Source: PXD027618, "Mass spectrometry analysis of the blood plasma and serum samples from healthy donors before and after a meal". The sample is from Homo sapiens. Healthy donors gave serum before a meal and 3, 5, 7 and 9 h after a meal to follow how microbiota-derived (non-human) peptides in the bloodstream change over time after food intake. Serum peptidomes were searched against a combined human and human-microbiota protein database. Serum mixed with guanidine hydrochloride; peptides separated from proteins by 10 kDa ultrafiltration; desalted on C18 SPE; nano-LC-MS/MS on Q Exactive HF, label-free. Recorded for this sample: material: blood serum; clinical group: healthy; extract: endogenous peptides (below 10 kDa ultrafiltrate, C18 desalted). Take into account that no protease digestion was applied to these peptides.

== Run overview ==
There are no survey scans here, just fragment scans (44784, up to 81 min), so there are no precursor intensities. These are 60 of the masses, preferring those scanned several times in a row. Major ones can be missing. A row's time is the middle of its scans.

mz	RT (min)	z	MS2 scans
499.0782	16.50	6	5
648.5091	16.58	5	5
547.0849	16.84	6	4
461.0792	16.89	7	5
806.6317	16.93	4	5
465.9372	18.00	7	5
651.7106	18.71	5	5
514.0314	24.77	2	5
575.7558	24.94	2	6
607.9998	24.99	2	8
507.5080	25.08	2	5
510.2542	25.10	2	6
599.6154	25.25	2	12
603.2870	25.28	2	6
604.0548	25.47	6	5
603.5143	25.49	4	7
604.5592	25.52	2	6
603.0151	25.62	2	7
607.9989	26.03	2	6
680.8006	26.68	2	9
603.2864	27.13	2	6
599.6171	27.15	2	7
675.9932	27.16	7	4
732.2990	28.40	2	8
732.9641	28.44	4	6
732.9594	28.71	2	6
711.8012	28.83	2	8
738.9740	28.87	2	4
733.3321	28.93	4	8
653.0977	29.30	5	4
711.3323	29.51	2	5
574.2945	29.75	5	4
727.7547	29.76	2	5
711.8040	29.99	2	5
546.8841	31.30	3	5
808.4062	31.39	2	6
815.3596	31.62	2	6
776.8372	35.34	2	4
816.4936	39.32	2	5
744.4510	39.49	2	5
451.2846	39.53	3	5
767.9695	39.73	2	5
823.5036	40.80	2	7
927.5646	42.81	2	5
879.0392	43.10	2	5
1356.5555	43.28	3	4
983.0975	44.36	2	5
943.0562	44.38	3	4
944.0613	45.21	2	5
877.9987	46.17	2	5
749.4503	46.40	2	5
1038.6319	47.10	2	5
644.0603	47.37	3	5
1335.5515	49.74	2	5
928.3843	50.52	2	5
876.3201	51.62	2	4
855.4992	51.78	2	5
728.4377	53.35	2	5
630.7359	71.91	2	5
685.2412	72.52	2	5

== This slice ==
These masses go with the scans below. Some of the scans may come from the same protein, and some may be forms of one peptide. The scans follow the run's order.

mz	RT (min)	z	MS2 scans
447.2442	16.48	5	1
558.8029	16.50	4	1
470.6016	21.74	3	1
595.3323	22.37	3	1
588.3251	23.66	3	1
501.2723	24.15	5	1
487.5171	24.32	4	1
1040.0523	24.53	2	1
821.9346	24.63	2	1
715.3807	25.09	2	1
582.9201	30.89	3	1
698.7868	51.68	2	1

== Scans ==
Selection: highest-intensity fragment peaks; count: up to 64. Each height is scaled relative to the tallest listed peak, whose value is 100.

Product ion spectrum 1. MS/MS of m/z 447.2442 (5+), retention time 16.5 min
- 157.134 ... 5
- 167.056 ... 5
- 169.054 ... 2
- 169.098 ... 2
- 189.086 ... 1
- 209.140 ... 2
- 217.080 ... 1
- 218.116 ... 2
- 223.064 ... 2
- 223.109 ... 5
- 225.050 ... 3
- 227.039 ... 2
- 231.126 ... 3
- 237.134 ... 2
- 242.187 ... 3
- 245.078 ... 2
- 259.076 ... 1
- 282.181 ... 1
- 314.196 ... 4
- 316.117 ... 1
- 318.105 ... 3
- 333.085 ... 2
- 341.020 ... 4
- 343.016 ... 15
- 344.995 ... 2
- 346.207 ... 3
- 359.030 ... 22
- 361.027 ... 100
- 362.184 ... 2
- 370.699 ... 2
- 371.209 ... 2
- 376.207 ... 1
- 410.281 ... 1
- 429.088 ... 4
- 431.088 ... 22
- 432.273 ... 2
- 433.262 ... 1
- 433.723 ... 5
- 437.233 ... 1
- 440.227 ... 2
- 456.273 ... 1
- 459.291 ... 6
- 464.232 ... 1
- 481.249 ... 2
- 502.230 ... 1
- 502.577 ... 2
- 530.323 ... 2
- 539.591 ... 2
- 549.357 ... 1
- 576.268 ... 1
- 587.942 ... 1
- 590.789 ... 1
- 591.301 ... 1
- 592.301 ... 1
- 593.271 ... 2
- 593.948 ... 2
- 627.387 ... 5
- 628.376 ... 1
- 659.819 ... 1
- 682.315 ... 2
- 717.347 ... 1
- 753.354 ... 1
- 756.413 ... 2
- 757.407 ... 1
Annotated peaks: 157.134 = a2 | 218.116 = y2 | 314.196 = y6++ | 346.207 = y3 | 376.207 = b7++ | 432.273 = b4-H2O | 433.262 = b4-NH3 | 433.723 = b8++ | 459.291 = y4 | 530.323 = y5 | 549.357 = b5 | 627.387 = y6
Candidate: ALKHVSDDMKTHKNPALKAQ
Match confidence: 90%
From: Adenylyl cyclase-associated protein 1 (CAP1, Q01518)

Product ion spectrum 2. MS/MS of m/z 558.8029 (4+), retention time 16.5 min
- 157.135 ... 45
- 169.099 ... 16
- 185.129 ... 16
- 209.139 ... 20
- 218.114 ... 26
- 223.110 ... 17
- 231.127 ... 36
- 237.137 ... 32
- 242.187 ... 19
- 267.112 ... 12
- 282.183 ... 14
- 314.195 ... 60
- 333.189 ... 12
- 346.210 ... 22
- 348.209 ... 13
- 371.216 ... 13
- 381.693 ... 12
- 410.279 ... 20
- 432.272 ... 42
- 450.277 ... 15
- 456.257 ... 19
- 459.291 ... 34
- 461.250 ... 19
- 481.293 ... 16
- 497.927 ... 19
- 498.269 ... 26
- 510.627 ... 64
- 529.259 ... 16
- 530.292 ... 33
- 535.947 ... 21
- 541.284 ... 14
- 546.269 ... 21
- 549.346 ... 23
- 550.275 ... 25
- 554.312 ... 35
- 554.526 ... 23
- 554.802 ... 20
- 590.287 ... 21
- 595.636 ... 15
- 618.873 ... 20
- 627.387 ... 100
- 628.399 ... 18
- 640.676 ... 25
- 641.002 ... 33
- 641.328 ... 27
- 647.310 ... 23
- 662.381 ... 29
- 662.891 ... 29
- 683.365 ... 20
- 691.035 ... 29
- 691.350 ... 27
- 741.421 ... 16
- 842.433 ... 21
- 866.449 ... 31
Same neutral mass as scan 1, at another charge and at about the same time. The peaks in common include that scan's b5, y2, y3, y4, y6 and y6++.
Annotated peaks: 157.135 = a2 | 169.099 = int(PA) | 185.129 = b2 | 209.139 = int(HV-CO) | 218.114 = y2 | 237.137 = int(HV) | 242.187 = int(LK) | 282.183 = int(PAL) | 314.195 = y6++ | 346.210 = y3 | 371.216 = y7++ | 410.279 = int(PALK) | 432.272 = b4-H2O | 450.277 = b4 | 456.257 = y12+++ | 459.291 = y4 | 497.927 = b13+++ | 535.947 = b14+++ | 549.346 = b5 | 554.312 = y10++ | 627.387 = y6 | 640.676 = y17+++ | 683.365 = y18+++ | 741.421 = y7 | 842.433 = y15++ | 866.449 = b8
Candidate: ALKHVSDDMKTHKNPALKAQ
Match confidence: 99%
From: Adenylyl cyclase-associated protein 1 (CAP1, Q01518)

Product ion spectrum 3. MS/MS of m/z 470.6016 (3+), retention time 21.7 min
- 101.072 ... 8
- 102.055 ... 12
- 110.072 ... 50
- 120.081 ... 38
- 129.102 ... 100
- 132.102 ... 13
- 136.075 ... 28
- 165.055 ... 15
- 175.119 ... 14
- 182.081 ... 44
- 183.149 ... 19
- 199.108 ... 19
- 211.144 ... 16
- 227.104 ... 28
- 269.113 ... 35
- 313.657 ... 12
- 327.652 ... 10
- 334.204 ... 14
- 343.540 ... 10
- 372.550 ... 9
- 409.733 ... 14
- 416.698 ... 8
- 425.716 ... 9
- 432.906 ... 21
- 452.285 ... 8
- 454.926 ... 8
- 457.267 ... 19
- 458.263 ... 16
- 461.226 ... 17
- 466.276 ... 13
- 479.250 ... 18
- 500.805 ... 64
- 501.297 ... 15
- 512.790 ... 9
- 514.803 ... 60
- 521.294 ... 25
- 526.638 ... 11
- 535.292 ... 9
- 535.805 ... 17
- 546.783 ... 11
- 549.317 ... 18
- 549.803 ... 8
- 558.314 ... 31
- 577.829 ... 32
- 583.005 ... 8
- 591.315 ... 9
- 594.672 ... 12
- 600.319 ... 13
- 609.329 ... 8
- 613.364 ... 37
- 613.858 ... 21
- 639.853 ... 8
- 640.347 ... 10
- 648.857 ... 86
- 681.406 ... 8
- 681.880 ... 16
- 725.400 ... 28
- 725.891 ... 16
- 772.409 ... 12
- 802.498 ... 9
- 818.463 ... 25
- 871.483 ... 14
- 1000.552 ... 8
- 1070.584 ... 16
Annotated peaks: 102.055 = imm E | 110.072 = imm H | 136.075 = imm Y | 182.081 = y1 | 183.149 = a2 | 211.144 = b2 | 269.113 = y2 | 432.906 = y11+++ | 457.267 = b8-H2O++ | 466.276 = b8++ | 479.250 = y4 | 514.803 = b9++ | 535.805 = y9++ | 639.853 = y11-H2O++ | 640.347 = y11-NH3++ | 648.857 = y11++ | 681.406 = int(PEAKVR) | 772.409 = y6 | 871.483 = y7
Candidate: IPEAKVRHPLSY
Match confidence: 99%
From: V-type immunoglobulin domain-containing suppressor of T-cell activation (VSIR, Q9H7M9)

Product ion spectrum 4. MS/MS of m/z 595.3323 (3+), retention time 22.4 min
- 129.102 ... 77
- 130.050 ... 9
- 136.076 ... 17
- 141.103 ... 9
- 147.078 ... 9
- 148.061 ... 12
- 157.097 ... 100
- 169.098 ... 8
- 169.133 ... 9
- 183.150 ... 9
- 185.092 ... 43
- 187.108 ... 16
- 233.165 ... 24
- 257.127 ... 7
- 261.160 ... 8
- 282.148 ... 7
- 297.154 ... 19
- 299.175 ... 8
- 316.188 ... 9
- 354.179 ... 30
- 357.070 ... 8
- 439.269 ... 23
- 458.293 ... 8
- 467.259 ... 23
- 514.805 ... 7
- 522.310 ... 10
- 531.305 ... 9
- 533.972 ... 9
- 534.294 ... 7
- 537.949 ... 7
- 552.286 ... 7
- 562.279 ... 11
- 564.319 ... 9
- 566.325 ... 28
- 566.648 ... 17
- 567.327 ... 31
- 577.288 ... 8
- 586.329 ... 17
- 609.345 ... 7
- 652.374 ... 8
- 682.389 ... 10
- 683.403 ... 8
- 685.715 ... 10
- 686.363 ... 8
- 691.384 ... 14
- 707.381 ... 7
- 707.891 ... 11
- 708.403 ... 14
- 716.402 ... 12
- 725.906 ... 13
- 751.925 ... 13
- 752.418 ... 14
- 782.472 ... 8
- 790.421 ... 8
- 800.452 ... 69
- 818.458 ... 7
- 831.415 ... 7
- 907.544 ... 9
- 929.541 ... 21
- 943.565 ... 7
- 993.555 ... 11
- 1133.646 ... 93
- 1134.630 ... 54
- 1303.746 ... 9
Annotated peaks: 141.103 = int(PA-CO) | 157.097 = a2 | 169.098 = int(PA) | 185.092 = b2 | 257.127 = int(AQG) | 282.148 = b3 | 297.154 = int(PAQ) | 316.188 = y3 | 354.179 = int(PAQG) | 467.259 = int(PAQGI) | 533.972 = y15+++ | 566.325 = y16+++ | 567.327 = y10++ | 609.345 = y5 | 652.374 = y12++ | 691.384 = y6-NH3 | 707.891 = y13-NH3++ | 708.403 = y6 | 716.402 = y13++ | 725.906 = b14-H2O++ | 751.925 = y14++ | 800.452 = y15++ | 907.544 = y8 | 1133.646 = y10 | 1303.746 = y12
Candidate: SPPAQGIPEAKVRHPLS
Match confidence: 99%
From: V-type immunoglobulin domain-containing suppressor of T-cell activation (VSIR, Q9H7M9)

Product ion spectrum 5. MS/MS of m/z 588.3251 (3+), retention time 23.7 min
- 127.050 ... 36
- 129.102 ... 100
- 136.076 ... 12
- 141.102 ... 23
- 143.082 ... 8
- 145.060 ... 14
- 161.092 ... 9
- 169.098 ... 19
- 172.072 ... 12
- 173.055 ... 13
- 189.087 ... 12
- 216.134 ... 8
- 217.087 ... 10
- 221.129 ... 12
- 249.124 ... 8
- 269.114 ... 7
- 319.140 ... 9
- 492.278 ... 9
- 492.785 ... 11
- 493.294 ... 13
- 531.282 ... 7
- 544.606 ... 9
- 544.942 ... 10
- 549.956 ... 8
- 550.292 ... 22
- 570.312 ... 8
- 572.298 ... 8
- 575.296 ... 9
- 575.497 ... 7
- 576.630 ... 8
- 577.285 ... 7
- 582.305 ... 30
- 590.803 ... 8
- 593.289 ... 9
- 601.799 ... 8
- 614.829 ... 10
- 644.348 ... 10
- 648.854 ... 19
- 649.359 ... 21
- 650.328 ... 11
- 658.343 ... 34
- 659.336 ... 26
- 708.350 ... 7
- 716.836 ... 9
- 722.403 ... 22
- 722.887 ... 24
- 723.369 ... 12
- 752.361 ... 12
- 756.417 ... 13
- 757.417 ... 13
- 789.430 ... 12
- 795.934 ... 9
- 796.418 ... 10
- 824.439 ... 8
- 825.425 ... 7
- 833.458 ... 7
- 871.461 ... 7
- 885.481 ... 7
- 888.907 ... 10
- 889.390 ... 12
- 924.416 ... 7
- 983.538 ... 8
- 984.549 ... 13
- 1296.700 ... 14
Annotated peaks: 136.076 = imm Y | 141.102 = a2 | 169.098 = b2 | 269.114 = y2 | 648.854 = y11++ | 649.359 = y11++ 13C | 789.430 = y14-NH3++ | 824.439 = y15-H2O++ | 833.458 = y15++ | 871.461 = y7 | 1296.700 = y11
Candidate: PAQGIPEAKVRHPLSY
Match confidence: 90%
From: V-type immunoglobulin domain-containing suppressor of T-cell activation (VSIR, Q9H7M9)

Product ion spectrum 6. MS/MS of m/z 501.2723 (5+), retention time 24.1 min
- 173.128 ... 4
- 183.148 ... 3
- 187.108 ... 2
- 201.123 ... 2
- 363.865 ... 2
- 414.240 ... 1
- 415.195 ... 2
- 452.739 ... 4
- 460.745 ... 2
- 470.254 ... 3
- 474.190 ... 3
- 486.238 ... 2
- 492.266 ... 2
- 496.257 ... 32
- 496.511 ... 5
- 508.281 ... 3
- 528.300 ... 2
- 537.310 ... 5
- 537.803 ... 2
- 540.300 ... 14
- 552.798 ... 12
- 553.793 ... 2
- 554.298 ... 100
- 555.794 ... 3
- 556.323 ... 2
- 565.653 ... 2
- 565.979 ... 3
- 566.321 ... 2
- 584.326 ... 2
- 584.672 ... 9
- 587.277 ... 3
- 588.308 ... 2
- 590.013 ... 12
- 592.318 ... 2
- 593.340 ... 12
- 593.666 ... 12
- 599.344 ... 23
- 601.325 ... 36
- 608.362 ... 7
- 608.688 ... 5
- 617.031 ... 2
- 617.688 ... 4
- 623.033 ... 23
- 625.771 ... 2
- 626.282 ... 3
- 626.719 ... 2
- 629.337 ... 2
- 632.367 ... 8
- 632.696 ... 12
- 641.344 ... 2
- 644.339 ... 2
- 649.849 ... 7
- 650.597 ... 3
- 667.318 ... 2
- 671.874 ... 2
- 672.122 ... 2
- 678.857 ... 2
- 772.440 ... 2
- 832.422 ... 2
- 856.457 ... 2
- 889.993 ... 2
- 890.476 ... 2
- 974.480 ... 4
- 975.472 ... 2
Annotated peaks: 173.128 = int(SL-CO) | 187.108 = y2 | 201.123 = int(SL) | 414.240 = y4 | 415.195 = b3 | 452.739 = y9++ | 470.254 = b8++ | 486.238 = b4 | 496.257 = y10++ | 552.798 = y11++ | 554.298 = b10++ | 592.318 = y12-H2O++ | 601.325 = y12++ | 641.344 = y13-NH3++ | 649.849 = y13++ | 974.480 = y10-NH3
Candidate: REEAPSLRPAPPPISGGGYRARPA
Match confidence: 90%
From: Fibrinogen beta chain (FGB, P02675)

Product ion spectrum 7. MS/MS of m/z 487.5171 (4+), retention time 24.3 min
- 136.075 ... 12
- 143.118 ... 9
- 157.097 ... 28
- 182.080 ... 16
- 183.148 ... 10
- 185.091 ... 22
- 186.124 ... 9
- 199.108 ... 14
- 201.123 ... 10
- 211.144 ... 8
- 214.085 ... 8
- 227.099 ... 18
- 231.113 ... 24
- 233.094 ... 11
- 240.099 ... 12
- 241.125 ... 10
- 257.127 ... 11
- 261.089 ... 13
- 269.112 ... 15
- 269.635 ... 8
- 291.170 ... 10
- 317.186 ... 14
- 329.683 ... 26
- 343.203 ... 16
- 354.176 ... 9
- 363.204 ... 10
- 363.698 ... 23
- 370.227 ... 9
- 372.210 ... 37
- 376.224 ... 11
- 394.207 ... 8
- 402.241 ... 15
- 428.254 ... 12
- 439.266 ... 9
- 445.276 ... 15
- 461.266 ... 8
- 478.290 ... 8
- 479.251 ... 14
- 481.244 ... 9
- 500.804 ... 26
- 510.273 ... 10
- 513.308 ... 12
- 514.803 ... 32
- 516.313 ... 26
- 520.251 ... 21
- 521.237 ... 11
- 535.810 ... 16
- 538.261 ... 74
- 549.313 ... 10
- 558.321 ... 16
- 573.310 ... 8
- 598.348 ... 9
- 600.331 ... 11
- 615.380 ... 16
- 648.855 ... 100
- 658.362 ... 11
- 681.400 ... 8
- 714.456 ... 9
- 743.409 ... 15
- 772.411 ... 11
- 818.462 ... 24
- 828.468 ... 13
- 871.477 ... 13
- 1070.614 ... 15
Against scan 4, the neutral mass is about 163.06 Da heavier. Recurring here: that scan's b2. Moved by the same mass, divided by the ion's charge: scan 4's y3 to 479.251 (y4 here), y5 to 772.411 (y6 here), y6 to 871.477 (y7 here), y8 to 1070.614 (y9 here), y10++ to 648.855 (y11++ here).
Annotated peaks: 136.075 = imm Y | 157.097 = a2 | 182.080 = y1 | 185.091 = b2 | 257.127 = int(AQG) | 269.112 = y2 | 291.170 = y7+++ | 354.176 = int(PAQG) | 394.207 = int(PPAQ) | 428.254 = int(EAKV) | 479.251 = y4 | 481.244 = b5 | 520.251 = b6-H2O | 521.237 = b6-NH3 | 535.810 = y9++ | 538.261 = b6 | 600.331 = y10++ | 648.855 = y11++ | 772.411 = y6 | 871.477 = y7 | 1070.614 = y9
Candidate: SPPAQGIPEAKVRHPLSY
Match confidence: 99%
From: V-type immunoglobulin domain-containing suppressor of T-cell activation (VSIR, Q9H7M9)

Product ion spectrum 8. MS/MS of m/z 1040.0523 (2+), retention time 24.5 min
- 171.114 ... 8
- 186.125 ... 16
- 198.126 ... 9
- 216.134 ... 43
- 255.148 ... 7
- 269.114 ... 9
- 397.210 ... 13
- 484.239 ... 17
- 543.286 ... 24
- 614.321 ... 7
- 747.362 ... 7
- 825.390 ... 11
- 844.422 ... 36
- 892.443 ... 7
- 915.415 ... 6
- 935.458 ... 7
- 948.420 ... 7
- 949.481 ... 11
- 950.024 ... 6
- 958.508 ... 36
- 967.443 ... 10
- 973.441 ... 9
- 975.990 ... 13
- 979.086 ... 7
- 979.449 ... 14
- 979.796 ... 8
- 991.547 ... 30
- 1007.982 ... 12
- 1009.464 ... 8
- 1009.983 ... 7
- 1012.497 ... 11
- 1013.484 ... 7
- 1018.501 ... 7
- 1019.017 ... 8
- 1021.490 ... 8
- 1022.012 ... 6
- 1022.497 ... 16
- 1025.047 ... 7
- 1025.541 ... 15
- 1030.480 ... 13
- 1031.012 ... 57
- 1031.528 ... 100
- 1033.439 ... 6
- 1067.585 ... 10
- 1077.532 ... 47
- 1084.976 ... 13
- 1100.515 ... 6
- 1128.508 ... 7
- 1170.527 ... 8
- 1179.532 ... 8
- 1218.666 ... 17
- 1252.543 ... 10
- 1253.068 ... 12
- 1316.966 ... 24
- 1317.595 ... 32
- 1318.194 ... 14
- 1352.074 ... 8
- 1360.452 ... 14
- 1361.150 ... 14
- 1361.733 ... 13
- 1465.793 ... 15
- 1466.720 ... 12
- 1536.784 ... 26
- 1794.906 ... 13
Annotated peaks: 397.210 = b3-NH3 | 543.286 = b4 | 614.321 = b5 | 747.362 = y8 | 844.422 = y9 | 975.990 = y19++ | 1012.497 = y11 | 1031.528 = precursor-NH3++ | 1067.585 = b9 | 1218.666 = b11-NH3 | 1465.793 = y15 | 1536.784 = y16 | 1794.906 = y18
Candidate: KREEAPSLRPAPPPISGGGY
Match confidence: 90%
From: Fibrinogen beta chain (FGB, P02675)

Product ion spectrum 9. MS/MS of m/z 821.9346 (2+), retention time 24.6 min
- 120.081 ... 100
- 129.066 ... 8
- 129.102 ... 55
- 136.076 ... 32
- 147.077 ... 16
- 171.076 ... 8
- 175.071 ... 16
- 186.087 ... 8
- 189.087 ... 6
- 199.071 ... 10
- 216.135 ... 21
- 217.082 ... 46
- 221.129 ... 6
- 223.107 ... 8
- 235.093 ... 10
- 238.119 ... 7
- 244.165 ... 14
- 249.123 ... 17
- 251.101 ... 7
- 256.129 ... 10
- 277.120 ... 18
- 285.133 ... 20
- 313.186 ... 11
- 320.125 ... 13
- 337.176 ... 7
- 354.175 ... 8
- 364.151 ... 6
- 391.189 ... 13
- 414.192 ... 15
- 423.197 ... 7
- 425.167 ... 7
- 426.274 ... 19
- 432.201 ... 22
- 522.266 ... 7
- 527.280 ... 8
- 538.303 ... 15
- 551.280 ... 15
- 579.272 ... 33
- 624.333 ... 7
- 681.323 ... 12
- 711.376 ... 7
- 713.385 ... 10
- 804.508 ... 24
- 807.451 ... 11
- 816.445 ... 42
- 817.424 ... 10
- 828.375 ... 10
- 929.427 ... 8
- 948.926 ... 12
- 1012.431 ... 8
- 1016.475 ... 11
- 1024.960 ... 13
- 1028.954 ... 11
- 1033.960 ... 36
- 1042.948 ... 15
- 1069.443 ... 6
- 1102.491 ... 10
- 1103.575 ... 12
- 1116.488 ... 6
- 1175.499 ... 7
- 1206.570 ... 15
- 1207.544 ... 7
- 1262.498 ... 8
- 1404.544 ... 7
Annotated peaks: 175.071 = y2-H2O | 186.087 = b2 | 354.175 = b4 | 391.189 = y4 | 423.197 = b5-H2O | 522.266 = b6-H2O | 816.445 = y8 | 1103.575 = y11
Candidate: ANPASVSTVPSKLPTSS
Match confidence: 90%
From: Mitochondrial antiviral-signaling protein (MAVS, Q7Z434)
Likely also present: SSYSKQFTSSTSYNRGDSTFES [z=3] - 235.093 = y2 | 425.167 = b4 | 929.427 = b8 | 1012.431 = y9 | 1175.499 = y10

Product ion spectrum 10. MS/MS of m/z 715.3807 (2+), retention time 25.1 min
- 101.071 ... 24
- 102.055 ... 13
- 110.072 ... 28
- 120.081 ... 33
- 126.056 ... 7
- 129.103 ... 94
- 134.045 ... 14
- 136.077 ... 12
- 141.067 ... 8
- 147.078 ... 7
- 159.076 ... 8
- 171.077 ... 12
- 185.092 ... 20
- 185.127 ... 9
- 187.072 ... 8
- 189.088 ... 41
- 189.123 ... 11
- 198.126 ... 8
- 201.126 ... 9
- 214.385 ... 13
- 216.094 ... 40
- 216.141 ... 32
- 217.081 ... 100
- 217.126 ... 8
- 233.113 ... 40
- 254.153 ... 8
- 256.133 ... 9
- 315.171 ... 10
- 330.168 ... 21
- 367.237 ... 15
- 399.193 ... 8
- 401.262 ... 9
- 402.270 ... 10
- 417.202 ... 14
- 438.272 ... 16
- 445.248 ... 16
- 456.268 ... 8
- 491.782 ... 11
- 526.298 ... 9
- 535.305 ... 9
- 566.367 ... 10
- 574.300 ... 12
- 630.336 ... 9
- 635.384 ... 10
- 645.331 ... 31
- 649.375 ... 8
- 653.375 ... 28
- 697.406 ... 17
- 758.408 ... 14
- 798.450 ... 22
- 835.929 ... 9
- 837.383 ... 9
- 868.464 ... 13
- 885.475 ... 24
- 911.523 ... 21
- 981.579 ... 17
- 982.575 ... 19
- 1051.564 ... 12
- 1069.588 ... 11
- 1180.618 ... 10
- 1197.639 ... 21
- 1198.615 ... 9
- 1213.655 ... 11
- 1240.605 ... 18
Annotated peaks: 101.071 = imm Q | 102.055 = imm E | 134.045 = y1 | 189.088 = a2 | 217.081 = b2 | 233.113 = y2 | 254.153 = int(PGV) | 330.168 = b3 | 367.237 = int(PGVL) | 399.193 = b4-H2O | 417.202 = b4 | 438.272 = int(PGVLA) | 456.268 = b9++ | 491.782 = b10++ | 526.298 = b11-H2O++ | 535.305 = b11++ | 798.450 = b8 | 885.475 = y9 | 911.523 = b9 | 982.575 = b10 | 1051.564 = b11-H2O | 1069.588 = b11 | 1180.618 = b12-NH3 | 1197.639 = b12 | 1213.655 = y12
Candidate: SELSKPGVLASQVD
Match confidence: 99%
From: Mitochondrial antiviral-signaling protein (MAVS, Q7Z434)

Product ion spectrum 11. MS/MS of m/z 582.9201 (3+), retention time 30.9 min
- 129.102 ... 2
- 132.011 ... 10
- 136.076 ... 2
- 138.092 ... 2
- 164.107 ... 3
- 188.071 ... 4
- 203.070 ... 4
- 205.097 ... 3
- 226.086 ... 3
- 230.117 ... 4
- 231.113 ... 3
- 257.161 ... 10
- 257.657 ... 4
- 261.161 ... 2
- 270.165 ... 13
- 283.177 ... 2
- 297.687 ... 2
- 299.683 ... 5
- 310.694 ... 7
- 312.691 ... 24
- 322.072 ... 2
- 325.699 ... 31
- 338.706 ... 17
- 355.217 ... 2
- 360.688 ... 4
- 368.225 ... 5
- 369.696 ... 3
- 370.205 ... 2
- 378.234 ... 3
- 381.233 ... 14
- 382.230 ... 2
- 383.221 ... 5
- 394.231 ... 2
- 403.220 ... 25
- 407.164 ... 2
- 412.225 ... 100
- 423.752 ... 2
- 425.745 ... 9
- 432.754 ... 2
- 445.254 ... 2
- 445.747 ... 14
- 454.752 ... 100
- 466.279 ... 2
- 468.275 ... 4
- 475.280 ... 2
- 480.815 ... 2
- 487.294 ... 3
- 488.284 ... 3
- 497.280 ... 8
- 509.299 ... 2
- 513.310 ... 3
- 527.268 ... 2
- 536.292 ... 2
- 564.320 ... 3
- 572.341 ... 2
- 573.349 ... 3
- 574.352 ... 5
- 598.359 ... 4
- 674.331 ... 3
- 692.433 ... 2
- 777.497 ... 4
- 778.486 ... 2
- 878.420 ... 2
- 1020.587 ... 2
Annotated peaks: 527.268 = y5 | 674.331 = y6 | 878.420 = y8
Candidate: (pyro)-QGVNDNEEGFFSARGH
Match confidence: 60%
From: Fibrinogen beta chain (FGB, P02675), if the peptide is right

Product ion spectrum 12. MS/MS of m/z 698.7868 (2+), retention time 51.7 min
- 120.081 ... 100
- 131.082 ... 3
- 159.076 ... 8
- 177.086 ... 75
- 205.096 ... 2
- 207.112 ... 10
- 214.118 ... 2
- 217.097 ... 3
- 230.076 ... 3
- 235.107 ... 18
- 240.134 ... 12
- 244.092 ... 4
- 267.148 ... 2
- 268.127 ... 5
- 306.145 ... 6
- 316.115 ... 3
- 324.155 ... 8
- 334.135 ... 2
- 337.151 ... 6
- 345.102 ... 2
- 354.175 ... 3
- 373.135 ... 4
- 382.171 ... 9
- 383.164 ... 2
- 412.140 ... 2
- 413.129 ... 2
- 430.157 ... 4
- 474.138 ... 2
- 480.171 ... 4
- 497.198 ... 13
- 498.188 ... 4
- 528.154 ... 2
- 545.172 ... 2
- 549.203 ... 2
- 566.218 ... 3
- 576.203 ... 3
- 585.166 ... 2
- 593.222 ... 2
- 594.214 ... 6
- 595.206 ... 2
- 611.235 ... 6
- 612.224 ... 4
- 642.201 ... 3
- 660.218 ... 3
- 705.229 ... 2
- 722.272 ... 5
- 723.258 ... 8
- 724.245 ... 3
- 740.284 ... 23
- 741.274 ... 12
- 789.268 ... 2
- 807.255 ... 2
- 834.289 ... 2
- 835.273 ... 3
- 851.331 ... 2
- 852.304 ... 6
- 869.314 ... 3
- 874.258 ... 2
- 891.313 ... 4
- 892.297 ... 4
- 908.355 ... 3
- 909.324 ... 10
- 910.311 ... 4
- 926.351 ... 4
Annotated peaks: 120.081 = imm F | 159.076 = y2-H2O | 177.086 = y2 | 205.096 = int(GF) | 207.112 = int(FS-CO) | 214.118 = int(VN) | 217.097 = int(FS-H2O) | 230.076 = int(ND) | 235.107 = int(FS) | 240.134 = a3 | 244.092 = int(NE) | 268.127 = b3 | 306.145 = y3-H2O | 316.115 = int(EEG) | 324.155 = y3 | 354.175 = a4 | 373.135 = int(NEE) | 382.171 = b4 | 430.157 = int(NEEG) | 480.171 = b5-NH3 | 497.198 = b5 | 593.222 = b6-H2O | 594.214 = b6-NH3 | 611.235 = b6 | 722.272 = b7-H2O | 723.258 = b7-NH3 | 740.284 = b7 | 851.331 = b8-H2O | 852.304 = b8-NH3 | 869.314 = b8 | 909.324 = b9-NH3 | 926.351 = b9
Candidate: (pyro)-QGVNDNEEGFFSA
Match confidence: 99%
From: Fibrinogen beta chain (FGB, P02675)

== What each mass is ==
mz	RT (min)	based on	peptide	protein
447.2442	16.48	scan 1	ALKHVSDDMKTHKNPALKAQ	CAP1
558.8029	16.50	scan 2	ALKHVSDDMKTHKNPALKAQ	CAP1
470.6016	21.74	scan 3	IPEAKVRHPLSY	VSIR
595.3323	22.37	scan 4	SPPAQGIPEAKVRHPLS	VSIR
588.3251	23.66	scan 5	PAQGIPEAKVRHPLSY	VSIR
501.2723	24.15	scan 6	REEAPSLRPAPPPISGGGYRARPA	FGB
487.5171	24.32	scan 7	SPPAQGIPEAKVRHPLSY	VSIR
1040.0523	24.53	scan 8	KREEAPSLRPAPPPISGGGY	FGB
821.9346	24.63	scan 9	ANPASVSTVPSKLPTSS	MAVS
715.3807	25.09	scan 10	SELSKPGVLASQVD	MAVS
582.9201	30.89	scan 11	(pyro)-QGVNDNEEGFFSARGH (uncertain)	FGB, if the peptide is right
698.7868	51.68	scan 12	(pyro)-QGVNDNEEGFFSA	FGB

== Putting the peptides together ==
- Scans 3, 4, 5 and 7: 4 peptides of V-type immunoglobulin domain-containing suppressor of T-cell activation (VSIR, Q9H7M9). These scans cover residues 248-265 of its 311 residues.
- Scans 6, 8 and 12: 3 peptides of Fibrinogen beta chain (FGB, P02675). These scans cover residues 31-43 and 52-76 of its 491 residues. Scan 11 may belong here too.
- Scans 9 and 10: 2 peptides of Mitochondrial antiviral-signaling protein (MAVS, Q7Z434). These scans cover residues 314-330 and 416-429 of its 540 residues.